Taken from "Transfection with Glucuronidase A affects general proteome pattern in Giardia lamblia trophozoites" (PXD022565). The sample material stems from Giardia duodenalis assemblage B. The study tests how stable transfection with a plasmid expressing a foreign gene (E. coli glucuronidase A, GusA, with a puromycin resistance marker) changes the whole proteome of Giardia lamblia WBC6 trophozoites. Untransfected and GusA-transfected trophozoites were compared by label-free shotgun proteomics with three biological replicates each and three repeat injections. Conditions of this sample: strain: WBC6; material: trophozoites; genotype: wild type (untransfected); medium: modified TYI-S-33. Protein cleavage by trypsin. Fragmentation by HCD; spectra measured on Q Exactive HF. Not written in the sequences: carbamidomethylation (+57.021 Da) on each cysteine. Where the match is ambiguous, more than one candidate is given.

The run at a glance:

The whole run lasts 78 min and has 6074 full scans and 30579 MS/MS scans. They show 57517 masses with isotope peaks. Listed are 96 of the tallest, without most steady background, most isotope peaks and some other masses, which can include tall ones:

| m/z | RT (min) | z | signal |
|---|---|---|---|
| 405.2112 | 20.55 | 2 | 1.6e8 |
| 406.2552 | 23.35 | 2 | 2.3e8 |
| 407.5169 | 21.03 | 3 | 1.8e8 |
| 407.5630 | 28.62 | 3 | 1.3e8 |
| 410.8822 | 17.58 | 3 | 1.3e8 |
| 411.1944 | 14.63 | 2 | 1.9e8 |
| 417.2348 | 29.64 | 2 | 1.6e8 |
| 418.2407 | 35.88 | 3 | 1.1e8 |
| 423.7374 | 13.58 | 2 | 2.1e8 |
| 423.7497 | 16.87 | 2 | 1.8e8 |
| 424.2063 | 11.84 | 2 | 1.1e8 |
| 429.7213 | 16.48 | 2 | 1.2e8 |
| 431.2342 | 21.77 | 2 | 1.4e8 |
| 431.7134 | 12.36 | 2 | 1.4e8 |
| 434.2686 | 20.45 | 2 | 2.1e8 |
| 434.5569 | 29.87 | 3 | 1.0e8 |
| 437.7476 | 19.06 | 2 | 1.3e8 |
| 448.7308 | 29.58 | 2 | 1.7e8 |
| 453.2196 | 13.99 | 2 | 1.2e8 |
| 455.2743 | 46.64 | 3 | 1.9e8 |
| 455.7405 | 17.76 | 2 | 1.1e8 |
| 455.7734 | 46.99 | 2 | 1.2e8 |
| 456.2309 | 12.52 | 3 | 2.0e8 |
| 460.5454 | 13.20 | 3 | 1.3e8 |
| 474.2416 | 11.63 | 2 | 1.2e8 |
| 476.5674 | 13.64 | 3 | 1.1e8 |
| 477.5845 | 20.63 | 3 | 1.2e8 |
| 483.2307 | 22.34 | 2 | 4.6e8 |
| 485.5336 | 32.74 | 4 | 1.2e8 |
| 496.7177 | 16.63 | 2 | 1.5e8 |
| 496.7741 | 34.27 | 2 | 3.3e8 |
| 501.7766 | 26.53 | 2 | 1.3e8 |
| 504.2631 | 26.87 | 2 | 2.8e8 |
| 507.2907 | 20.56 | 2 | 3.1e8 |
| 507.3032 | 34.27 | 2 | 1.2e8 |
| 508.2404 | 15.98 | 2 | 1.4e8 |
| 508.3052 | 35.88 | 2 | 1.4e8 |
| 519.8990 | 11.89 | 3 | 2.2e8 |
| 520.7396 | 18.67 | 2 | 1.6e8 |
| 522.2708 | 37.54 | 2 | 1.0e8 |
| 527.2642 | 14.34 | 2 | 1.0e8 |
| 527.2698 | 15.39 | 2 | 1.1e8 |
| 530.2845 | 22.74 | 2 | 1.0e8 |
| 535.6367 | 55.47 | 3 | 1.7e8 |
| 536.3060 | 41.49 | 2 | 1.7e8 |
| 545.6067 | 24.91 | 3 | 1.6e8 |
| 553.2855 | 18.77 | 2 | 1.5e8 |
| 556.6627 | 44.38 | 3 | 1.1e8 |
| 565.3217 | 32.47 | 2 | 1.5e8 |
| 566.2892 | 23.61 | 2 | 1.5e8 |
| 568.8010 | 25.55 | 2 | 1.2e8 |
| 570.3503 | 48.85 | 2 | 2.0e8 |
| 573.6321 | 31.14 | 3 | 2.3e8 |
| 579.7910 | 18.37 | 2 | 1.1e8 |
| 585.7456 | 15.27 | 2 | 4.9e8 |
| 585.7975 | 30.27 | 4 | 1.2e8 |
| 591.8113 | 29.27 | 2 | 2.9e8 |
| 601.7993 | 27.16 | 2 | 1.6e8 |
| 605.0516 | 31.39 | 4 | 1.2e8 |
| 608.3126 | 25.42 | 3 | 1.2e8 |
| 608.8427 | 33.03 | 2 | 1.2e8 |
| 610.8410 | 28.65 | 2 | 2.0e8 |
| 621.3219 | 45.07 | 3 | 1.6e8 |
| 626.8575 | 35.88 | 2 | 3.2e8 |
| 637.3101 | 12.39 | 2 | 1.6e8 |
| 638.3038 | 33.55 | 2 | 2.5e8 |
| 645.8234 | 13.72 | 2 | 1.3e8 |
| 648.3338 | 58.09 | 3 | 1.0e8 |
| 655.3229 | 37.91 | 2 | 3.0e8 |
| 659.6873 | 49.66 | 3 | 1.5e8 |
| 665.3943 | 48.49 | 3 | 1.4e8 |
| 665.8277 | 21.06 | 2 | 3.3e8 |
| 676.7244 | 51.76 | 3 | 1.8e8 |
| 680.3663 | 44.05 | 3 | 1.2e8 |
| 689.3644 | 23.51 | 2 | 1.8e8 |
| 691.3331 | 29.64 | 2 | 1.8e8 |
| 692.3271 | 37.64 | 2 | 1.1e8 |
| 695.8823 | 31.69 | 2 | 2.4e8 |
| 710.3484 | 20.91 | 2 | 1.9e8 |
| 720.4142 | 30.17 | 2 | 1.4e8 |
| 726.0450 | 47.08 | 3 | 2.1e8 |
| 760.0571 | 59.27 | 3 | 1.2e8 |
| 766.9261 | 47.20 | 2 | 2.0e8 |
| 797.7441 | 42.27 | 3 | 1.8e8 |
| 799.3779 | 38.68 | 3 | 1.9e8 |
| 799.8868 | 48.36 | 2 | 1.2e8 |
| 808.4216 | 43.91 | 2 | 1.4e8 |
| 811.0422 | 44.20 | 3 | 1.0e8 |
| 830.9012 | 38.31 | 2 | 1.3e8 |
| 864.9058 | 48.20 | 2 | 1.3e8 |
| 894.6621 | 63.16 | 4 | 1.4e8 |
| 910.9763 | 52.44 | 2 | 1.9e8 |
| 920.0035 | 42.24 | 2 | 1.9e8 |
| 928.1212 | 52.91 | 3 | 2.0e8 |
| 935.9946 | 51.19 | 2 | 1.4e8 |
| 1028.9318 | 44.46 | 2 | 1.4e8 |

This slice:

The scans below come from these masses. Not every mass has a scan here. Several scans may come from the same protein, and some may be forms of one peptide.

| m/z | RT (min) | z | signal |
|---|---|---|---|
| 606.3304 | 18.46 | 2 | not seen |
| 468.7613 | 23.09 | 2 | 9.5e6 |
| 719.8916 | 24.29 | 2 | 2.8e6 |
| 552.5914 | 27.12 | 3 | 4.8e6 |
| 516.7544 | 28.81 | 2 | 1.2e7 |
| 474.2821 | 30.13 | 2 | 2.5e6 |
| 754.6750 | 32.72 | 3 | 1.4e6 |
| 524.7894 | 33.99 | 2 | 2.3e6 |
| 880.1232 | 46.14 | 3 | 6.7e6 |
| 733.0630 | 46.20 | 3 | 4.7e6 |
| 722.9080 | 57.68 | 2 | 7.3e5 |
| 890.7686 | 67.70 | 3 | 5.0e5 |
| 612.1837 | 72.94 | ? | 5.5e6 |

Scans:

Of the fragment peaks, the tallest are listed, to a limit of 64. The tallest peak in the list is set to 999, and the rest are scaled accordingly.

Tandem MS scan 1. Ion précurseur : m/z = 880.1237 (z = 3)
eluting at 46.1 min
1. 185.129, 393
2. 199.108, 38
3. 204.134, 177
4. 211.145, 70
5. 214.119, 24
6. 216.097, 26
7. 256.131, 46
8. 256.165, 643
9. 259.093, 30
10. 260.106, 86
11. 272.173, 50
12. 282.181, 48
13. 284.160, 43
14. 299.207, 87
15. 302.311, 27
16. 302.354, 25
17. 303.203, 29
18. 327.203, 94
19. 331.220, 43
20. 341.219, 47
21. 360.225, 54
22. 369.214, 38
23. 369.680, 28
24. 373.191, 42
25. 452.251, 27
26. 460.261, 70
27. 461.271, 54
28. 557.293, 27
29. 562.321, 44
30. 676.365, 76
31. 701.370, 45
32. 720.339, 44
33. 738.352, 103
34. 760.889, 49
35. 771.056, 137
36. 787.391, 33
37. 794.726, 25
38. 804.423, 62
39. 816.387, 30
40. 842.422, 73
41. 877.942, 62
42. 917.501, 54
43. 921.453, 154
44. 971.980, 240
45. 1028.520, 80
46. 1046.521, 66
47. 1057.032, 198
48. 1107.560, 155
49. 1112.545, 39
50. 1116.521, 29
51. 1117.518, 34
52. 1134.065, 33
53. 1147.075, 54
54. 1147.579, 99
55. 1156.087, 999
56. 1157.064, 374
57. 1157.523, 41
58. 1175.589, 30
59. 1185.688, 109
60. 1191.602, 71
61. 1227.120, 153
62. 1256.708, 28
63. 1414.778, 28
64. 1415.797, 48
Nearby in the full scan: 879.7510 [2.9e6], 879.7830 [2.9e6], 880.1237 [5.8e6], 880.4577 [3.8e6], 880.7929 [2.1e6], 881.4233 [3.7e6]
Best hit: ALAAPTGLTSAYTATLAPIDYDERR isolated at M+1 (confidence 0.99)
From: Flagella associated protein (QR46_4140, A0A132NPD3)
Peak annotations:
mz,ion
1156.087,y(21)(2+)
256.165,b(3)
185.129,b(2)
971.980,y(17)(2+)
1057.032,y(19)(2+)
1107.560,y(20)(2+)
921.453,y(16)(2+)
1227.120,y(23)(2+)
738.352,y(5)
1147.579,y(21)-NH3(2+)
327.203,b(4)
299.207,a(4)
1028.520,y(18)(2+)
842.422,y(14)(2+)
1191.602,y(22)(2+)
211.145,internal-PI
460.261,y(3)
877.942,y(15)(2+)
1147.075,y(21)-H2O(2+)
760.889,y(13)(2+)
282.181,internal-LAP
256.131,internal-PTG
720.339,y(5)-H2O
331.220,y(2)
199.108,internal-PT
369.214,internal-PTGL
1117.518,y(9)-NH3
369.680,y(5)(2+)
557.293,internal-PTGLTS

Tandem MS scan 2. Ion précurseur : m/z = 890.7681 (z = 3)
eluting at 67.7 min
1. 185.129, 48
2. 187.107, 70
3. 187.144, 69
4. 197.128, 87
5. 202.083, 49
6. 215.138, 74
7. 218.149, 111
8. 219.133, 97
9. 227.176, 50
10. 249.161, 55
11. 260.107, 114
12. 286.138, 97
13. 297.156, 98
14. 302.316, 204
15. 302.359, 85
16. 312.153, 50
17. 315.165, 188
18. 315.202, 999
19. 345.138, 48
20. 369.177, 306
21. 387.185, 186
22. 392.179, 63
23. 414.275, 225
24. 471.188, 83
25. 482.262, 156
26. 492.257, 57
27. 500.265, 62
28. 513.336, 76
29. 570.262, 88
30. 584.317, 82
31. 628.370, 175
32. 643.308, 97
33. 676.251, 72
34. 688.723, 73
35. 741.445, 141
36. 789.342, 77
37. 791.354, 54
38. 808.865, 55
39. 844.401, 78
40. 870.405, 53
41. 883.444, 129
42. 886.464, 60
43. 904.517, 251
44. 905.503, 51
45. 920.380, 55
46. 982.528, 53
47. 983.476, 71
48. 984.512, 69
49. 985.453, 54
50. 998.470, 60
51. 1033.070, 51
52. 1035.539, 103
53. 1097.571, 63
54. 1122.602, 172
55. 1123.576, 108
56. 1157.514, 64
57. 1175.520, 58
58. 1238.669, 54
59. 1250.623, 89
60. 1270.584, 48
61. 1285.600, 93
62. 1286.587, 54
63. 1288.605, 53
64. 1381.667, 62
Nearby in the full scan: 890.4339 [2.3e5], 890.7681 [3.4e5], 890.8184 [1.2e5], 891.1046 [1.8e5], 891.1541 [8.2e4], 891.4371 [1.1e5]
Best hit: GDLTISEQMEALMQSMYLDVVPAK isolated at M+1 (confidence 0.99)
From: Dynein heavy chain (QR46_2437, A0A132NU36)
Peak annotations:
mz,ion
315.202,y(3)
369.177,b(4)-H2O
904.517,y(8)
414.275,y(4)
387.185,b(4)
628.370,y(6)
1122.602,y(10)
482.262,b(5)-H2O
741.445,y(7)
260.107,internal-QM
218.149,y(2)
1035.539,y(9)
286.138,b(3)
1250.623,y(11)
197.128,internal-VP
844.401,b(8)
513.336,y(5)
215.138,internal-LT
187.144,internal-LT-CO
1157.514,b(11)-H2O
392.179,internal-YLD
500.265,b(5)
1381.667,y(12)
1175.520,b(11)
1288.605,b(12)
1270.584,b(12)-H2O
185.129,internal-AL
345.138,internal-SEQ

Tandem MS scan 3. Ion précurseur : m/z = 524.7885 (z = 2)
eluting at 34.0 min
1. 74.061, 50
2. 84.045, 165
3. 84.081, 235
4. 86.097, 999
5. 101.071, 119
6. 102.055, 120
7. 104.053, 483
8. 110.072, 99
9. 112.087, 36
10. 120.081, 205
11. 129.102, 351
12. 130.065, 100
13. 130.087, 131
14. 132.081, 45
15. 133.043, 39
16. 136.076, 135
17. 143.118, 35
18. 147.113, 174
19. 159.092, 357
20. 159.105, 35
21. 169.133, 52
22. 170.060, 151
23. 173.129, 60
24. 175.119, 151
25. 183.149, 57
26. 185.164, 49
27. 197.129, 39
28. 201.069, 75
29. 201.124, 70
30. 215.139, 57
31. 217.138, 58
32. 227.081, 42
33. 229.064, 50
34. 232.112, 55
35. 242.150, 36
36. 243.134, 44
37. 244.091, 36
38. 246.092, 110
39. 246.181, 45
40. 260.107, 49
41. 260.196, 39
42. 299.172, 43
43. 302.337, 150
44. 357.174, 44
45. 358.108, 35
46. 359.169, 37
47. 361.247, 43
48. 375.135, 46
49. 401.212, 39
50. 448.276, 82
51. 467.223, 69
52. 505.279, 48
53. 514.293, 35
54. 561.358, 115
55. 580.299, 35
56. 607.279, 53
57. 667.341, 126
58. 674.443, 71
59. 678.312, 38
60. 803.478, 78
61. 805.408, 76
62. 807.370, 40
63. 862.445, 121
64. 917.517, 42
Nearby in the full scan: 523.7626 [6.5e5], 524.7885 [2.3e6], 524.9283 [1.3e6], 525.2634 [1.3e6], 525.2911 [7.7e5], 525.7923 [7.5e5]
Best hit: MNELLSTIK (confidence 0.99)
From: Dynein heavy chain (QR46_2437, A0A132NU36)
Peak annotations:
mz,ion
86.097,imm. L/I
104.053,imm. M
129.102,y(1)-H2O
84.081,imm. K-NH3
147.113,y(1)
84.045,imm. E-H2O
130.087,y(1)-NH3
102.055,imm. E
561.358,y(5)
246.092,b(2)
448.276,y(4)
803.478,y(7)
674.443,y(6)
74.061,imm. T
229.064,b(2)-NH3
375.135,b(3)
357.174,internal-NEL
361.247,y(3)
917.517,y(8)
260.196,y(2)
358.108,b(3)-NH3

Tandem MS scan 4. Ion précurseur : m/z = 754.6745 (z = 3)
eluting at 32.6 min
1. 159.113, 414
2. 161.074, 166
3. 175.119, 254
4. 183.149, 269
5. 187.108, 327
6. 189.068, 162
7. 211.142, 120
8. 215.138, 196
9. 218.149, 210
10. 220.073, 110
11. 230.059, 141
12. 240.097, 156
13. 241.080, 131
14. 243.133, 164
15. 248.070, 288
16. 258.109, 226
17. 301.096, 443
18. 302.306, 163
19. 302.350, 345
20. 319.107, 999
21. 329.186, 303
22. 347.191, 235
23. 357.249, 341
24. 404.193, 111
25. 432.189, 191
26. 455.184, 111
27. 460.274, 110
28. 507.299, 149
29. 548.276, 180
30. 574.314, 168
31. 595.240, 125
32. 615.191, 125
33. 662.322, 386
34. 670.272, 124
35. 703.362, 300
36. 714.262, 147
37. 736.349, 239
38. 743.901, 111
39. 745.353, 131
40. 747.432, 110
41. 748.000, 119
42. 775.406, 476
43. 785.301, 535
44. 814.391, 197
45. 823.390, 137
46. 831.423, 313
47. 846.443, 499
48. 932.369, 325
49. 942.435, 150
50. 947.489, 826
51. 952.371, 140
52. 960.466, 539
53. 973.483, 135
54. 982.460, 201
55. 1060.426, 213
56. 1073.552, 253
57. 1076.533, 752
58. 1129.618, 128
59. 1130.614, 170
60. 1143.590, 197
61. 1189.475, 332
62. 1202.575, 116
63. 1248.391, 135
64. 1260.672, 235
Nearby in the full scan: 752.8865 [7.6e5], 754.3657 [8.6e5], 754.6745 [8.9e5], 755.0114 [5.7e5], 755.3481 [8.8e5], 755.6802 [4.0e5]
Best hit: DTTHSQDFQELEQENIEAK (confidence 0.99)
Peak annotations:
mz,ion
960.466,y(8)
785.301,b(7)
1189.475,b(10)
932.369,b(8)
831.423,y(7)
329.186,y(3)-H2O
703.362,y(6)
1073.552,y(9)
347.191,y(3)
1060.426,b(9)
218.149,y(2)
814.391,y(7)-NH3
574.314,y(5)
942.435,y(8)-H2O
595.240,b(10)(2+)
670.272,b(6)
1202.575,y(10)
455.184,b(4)
460.274,y(4)

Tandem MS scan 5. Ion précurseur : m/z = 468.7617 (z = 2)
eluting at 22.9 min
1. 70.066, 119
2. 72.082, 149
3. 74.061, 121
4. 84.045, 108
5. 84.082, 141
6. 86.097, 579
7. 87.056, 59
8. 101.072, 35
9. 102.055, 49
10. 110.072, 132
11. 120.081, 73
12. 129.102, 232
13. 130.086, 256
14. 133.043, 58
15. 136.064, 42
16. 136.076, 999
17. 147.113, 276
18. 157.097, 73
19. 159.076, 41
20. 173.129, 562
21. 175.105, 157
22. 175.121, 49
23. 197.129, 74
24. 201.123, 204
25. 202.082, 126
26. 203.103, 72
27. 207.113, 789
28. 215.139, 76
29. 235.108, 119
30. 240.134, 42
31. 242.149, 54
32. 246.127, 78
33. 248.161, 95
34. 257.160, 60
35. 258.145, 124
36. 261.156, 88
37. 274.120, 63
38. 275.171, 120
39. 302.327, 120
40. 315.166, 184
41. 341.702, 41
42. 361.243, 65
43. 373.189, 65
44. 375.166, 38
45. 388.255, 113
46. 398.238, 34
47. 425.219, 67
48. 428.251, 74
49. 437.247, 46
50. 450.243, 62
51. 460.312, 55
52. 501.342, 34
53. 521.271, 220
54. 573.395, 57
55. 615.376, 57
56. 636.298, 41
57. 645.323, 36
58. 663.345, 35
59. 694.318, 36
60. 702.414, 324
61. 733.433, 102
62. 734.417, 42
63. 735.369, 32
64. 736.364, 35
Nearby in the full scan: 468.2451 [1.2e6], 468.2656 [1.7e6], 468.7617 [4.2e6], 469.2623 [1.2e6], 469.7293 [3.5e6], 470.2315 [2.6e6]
Best hit: AYSNILQK (confidence 0.99)
Peak annotations:
mz,ion
136.076,imm. Y
207.113,a(2)
86.097,imm. L/I
702.414,y(6)
147.113,y(1)
130.086,y(1)-NH3
129.102,y(1)-H2O
315.166,internal-SNI
84.082,imm. K-NH3
202.082,internal-SN
258.145,y(2)-NH3
275.171,y(2)
235.108,b(2)
388.255,y(3)
84.045,imm. Q-NH3
428.251,internal-SNIL
257.160,y(2)-H2O
87.056,imm. N
615.376,y(5)
242.149,internal-LQ
645.323,b(6)-NH3
101.072,imm. Q
501.342,y(4)

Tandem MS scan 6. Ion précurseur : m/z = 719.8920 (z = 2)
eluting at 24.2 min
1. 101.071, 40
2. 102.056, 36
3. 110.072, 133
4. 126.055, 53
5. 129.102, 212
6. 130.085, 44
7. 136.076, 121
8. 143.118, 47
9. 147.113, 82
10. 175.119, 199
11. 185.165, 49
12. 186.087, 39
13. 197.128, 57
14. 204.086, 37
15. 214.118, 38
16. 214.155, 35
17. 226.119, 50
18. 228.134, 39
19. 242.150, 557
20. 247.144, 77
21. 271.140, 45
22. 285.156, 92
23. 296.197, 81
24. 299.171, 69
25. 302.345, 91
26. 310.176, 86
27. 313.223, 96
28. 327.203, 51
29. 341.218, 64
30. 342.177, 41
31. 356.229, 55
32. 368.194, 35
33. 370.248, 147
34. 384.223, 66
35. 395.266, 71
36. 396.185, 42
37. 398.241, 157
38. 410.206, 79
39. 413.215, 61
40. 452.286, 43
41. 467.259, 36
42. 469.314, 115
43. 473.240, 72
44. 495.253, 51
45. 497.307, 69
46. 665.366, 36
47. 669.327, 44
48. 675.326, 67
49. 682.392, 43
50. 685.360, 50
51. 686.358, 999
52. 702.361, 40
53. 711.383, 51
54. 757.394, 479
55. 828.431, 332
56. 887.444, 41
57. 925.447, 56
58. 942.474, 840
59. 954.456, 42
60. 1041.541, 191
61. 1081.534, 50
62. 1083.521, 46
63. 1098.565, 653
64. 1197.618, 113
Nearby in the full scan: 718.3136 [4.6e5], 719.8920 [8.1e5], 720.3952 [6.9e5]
Best hit: AGIVGVNAAPSQQAR (confidence 0.99)
Peak annotations:
mz,ion
686.358,y(6)
942.474,y(9)
1098.565,y(11)
242.150,b(3)
757.394,y(7)
828.431,y(8)
175.119,y(1)
1041.541,y(10)
398.241,b(5)
469.314,a(6)
313.223,a(4)
285.156,internal-VNA
497.307,b(6)
341.218,b(4)
925.447,y(9)-NH3
327.203,internal-GIVG
711.383,prec-NH3(2+)
1081.534,y(11)-NH3
271.140,internal-GVN
669.327,y(6)-NH3
682.392,b(8)
342.177,internal-GVNA
101.071,a(2)
186.087,internal-NA
214.118,internal-VN
665.366,b(8)-NH3
214.155,a(3)

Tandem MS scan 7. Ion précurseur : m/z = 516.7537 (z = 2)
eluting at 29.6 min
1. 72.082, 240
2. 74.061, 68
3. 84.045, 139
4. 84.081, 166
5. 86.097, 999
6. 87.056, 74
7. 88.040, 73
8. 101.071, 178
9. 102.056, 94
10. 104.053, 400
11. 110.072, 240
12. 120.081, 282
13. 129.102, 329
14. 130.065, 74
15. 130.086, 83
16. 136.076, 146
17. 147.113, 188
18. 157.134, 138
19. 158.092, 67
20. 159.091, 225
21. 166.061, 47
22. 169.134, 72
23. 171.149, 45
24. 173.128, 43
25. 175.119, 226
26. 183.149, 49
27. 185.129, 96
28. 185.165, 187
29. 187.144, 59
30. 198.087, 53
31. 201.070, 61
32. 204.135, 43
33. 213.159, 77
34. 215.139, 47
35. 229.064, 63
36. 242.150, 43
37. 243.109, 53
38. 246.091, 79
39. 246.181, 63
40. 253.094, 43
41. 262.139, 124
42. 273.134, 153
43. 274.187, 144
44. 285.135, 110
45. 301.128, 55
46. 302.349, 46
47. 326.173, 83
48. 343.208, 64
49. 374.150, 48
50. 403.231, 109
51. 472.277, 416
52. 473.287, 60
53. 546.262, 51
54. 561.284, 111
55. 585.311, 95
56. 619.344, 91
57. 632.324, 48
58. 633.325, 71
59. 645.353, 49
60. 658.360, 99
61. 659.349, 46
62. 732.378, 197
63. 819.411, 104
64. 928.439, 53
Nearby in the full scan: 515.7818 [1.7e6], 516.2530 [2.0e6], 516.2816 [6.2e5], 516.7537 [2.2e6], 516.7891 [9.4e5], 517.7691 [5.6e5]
Best hit: MNQWPLDK isolated at M+1 (confidence 0.98)
From: Dynein heavy chain (QR46_2437, A0A132NU36)
Peak annotations:
mz,ion
86.097,imm. L/I
472.277,y(4)
104.053,imm. M
129.102,y(1)-H2O
159.091,imm. W
147.113,y(1)
101.071,imm. Q
84.081,imm. K-NH3
84.045,imm. Q-NH3
262.139,y(2)
658.360,y(5)
326.173,internal-PLD
130.086,y(1)-NH3
246.091,b(2)
87.056,imm. N
88.040,imm. D
229.064,b(2)-NH3
374.150,b(3)

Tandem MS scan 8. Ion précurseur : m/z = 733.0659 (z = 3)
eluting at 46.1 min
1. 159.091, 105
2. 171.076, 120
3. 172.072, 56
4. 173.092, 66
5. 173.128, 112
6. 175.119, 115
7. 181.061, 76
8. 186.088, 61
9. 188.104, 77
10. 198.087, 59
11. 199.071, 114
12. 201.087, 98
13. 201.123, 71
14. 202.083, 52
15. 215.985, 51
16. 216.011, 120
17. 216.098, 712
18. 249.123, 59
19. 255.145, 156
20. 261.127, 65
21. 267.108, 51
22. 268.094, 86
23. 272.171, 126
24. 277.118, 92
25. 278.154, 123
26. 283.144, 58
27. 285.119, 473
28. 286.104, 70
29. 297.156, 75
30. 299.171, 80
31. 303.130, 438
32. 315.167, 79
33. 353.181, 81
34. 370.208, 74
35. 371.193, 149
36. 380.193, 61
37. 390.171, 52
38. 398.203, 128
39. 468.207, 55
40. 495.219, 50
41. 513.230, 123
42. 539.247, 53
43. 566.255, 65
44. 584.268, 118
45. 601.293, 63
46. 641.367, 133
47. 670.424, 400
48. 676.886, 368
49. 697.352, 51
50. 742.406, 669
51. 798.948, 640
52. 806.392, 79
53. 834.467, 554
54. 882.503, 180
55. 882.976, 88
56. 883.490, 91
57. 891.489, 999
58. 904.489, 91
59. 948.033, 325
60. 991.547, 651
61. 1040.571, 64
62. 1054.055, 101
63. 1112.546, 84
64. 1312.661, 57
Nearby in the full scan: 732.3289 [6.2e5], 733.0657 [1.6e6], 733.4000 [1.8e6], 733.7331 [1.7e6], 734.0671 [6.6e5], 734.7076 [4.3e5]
Best hit: TNSLNALMASGVRPDATLLPR (confidence 0.99)
From: Flagella associated protein (QR46_4140, A0A132NPD3)
Peak annotations:
mz,ion
891.489,y(17)(2+)
216.098,b(2)
742.406,y(14)(2+)
991.547,y(19)(2+)
798.948,y(15)(2+)
834.467,y(16)(2+)
285.119,b(3)-H2O
303.130,b(3)
670.424,y(6)
676.886,y(13)(2+)
948.033,y(18)(2+)
882.503,y(8)
255.145,y(2)-NH3
641.367,y(12)(2+)
398.203,b(4)-H2O
272.171,y(2)
513.230,b(5)-NH3
584.268,b(6)-NH3
175.119,y(1)
199.071,b(2)-NH3
173.128,internal-SL-CO
882.976,y(17)-NH3(2+)
299.171,internal-LNA
315.167,internal-NSL
188.104,a(2)
297.156,internal-NSL-H2O
201.123,internal-SL
286.104,b(3)-NH3
173.092,internal-AT
601.293,b(6)
186.088,internal-NA
198.087,b(2)-H2O
202.083,internal-NS
697.352,b(7)-NH3

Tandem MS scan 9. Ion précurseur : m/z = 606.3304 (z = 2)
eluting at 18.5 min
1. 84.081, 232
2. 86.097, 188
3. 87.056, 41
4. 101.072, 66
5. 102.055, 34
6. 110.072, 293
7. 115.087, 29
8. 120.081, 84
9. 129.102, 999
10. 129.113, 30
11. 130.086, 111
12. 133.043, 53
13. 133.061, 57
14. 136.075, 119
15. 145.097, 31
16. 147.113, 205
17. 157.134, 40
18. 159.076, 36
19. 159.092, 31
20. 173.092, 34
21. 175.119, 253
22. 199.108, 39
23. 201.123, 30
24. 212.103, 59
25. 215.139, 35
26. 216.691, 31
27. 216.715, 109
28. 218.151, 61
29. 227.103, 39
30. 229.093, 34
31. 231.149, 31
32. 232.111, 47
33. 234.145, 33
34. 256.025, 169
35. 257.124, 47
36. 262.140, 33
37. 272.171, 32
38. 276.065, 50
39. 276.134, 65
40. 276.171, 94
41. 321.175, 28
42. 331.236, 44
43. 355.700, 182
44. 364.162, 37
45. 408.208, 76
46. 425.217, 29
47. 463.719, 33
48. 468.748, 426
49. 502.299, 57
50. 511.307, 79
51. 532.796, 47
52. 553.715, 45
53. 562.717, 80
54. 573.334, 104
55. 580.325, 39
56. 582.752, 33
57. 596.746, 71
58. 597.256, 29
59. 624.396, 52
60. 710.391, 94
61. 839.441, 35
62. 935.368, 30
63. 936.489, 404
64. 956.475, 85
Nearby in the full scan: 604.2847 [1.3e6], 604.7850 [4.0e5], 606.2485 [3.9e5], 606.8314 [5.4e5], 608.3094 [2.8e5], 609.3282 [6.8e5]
Best hit: FKPEHAVLDR (confidence 0.99)
From: Flagella associated protein (QR46_4140, A0A132NPD3)
Peak annotations:
mz,ion
468.748,y(8)(2+)
936.489,y(8)
110.072,imm. H
175.119,y(1)
84.081,imm. K-NH3
86.097,imm. L/I
355.700,y(6)(2+)
573.334,y(5)
276.171,b(2)
710.391,y(6)
120.081,imm. F
502.299,y(4)
532.796,y(9)(2+)
364.162,internal-PEH
839.441,y(7)
102.055,imm. E
129.113,imm. R

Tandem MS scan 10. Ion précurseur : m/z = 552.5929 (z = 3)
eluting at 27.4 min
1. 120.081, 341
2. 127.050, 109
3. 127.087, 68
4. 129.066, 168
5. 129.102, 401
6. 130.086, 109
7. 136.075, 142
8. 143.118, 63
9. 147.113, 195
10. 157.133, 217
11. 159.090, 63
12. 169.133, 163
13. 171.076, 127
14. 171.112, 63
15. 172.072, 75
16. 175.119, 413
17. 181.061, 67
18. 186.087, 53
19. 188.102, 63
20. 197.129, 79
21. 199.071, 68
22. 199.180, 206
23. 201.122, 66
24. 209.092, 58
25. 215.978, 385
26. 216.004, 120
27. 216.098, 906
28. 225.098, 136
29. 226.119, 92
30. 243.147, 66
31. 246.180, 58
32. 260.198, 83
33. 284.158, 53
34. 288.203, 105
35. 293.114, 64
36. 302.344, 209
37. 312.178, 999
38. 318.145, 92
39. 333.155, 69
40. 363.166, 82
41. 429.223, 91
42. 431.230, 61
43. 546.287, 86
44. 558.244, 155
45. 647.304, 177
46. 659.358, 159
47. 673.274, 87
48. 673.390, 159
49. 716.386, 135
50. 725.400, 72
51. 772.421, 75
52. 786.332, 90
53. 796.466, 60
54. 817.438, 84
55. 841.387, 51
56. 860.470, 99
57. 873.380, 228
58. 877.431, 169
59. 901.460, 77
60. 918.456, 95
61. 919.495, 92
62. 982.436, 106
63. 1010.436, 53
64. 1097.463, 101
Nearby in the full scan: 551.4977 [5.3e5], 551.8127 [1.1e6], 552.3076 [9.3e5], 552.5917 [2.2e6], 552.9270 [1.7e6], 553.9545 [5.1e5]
Best hit: TNFPVSHSLDMDHR (confidence 0.99)
From: Flagella associated protein (QR46_4140, A0A132NPD3)
Peak annotations:
mz,ion
312.178,y(2)
216.098,b(2)
175.119,y(1)
120.081,imm. F
873.380,y(7)
647.304,y(11)(2+)
558.244,y(4)
673.274,y(5)
363.166,b(3)
199.071,b(2)-NH3
188.102,a(2)
431.230,internal-FPVS
284.158,internal-PVS
1010.436,y(8)

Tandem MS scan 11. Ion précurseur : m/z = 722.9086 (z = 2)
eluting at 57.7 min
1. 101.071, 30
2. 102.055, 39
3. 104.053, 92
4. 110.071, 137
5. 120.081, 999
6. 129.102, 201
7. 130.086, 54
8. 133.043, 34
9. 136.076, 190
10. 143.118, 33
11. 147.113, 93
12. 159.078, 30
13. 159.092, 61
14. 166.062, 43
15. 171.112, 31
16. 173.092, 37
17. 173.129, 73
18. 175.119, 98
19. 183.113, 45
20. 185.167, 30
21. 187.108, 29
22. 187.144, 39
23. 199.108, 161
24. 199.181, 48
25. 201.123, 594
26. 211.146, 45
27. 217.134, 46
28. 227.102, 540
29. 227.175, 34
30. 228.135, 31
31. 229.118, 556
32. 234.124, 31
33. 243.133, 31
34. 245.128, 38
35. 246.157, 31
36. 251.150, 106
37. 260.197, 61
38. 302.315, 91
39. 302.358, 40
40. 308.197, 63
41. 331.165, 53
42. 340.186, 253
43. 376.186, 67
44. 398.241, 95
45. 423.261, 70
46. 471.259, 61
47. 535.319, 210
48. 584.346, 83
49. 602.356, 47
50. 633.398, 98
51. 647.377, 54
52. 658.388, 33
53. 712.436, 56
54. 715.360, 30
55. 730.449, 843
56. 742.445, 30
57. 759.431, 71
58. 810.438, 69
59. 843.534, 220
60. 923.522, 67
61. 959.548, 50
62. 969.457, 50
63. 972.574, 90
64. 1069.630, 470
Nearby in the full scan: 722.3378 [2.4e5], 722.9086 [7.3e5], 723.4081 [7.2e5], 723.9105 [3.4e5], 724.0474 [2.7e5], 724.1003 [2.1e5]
Best hit: DLFPELPPIYLK (confidence 0.99)
From: Dynein heavy chain (QR46_2437, A0A132NU36)
Peak annotations:
mz,ion
120.081,imm. F
730.449,y(6)
201.123,a(2)
229.118,b(2)
227.102,internal-PE
1069.630,y(9)
340.186,internal-PEL
843.534,y(7)
535.319,y(9)(2+)
129.102,y(1)-H2O
136.076,imm. Y
199.108,internal-PE-CO
633.398,y(5)
147.113,y(1)
972.574,y(8)
584.346,internal-PPIYL
423.261,y(3)
376.186,b(3)
308.197,internal-LPP
260.197,y(2)
471.259,internal-PPIY
647.377,internal-PELPPI
130.086,y(1)-NH3
217.134,internal-FP-CO
211.146,internal-LP
102.055,imm. E
245.128,internal-FP
243.133,internal-EL
715.360,b(6)

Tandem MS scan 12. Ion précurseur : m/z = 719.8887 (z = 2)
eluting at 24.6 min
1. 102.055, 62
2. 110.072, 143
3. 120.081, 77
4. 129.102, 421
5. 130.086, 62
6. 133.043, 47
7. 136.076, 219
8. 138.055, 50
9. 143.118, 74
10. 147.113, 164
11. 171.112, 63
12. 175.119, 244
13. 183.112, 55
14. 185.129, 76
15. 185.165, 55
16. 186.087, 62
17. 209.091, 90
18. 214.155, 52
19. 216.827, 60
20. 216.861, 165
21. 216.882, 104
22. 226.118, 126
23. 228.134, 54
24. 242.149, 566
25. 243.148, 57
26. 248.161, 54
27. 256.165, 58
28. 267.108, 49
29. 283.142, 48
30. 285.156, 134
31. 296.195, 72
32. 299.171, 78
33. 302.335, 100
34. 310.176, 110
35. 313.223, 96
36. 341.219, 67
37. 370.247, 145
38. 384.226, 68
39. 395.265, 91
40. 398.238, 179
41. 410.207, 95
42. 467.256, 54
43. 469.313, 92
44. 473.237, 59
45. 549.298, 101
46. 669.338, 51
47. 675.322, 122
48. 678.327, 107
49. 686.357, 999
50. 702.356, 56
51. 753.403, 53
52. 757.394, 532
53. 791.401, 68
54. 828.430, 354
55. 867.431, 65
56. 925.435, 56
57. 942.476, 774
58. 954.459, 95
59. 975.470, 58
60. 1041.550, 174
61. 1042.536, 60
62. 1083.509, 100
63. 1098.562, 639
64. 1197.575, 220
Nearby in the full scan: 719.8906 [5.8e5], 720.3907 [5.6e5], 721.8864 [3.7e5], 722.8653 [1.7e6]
Same precursor as scan 6 and at about the same time. Shared peaks include that scan's b(5), y(1), y(6), y(7), y(8), y(9), y(10) and y(11).
Best hit: AGIVGVNAAPSQQAR (confidence 0.99)
Peak annotations:
mz,ion
686.357,y(6)
942.476,y(9)
1098.562,y(11)
242.149,b(3)
757.394,y(7)
828.430,y(8)
175.119,y(1)
398.238,b(5)
1041.550,y(10)
370.247,a(5)
285.156,internal-VNA
313.223,a(4)
143.118,internal-GI-CO
341.219,b(4)
171.112,internal-GI
186.087,internal-NA
256.165,internal-VGV
214.155,a(3)
669.338,y(6)-NH3

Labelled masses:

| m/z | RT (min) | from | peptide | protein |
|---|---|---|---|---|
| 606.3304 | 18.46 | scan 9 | FKPEHAVLDR | Flagella associated protein (A0A132NPD3) |
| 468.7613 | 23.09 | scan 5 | AYSNILQK | - |
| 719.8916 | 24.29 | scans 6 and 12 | AGIVGVNAAPSQQAR | - |
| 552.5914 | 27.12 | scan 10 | TNFPVSHSLDMDHR | Flagella associated protein (A0A132NPD3) |
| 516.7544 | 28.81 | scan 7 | MNQWPLDK isolated at M+1 | Dynein heavy chain (A0A132NU36) |
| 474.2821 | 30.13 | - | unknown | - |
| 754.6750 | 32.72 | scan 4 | DTTHSQDFQELEQENIEAK | - |
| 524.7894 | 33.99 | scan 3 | MNELLSTIK | Dynein heavy chain (A0A132NU36) |
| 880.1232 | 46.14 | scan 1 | ALAAPTGLTSAYTATLAPIDYDERR isolated at M+1 | Flagella associated protein (A0A132NPD3) |
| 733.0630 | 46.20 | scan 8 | TNSLNALMASGVRPDATLLPR | Flagella associated protein (A0A132NPD3) |
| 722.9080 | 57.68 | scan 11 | DLFPELPPIYLK | Dynein heavy chain (A0A132NU36) |
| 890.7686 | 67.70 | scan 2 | GDLTISEQMEALMQSMYLDVVPAK isolated at M+1 | Dynein heavy chain (A0A132NU36) |
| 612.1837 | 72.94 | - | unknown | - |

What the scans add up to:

- Scans 1, 8, 9 and 10: 4 peptides of Flagella associated protein (QR46_4140, A0A132NPD3). These scans cover residues 35-48, 57-81, 124-144 and 159-168 of its 657 residues.
- Scans 2, 3, 7 and 11: 4 peptides of Dynein heavy chain (QR46_2437, A0A132NU36). These scans cover residues 206-214, 226-249, 310-317 and 366-377 of its 432 residues.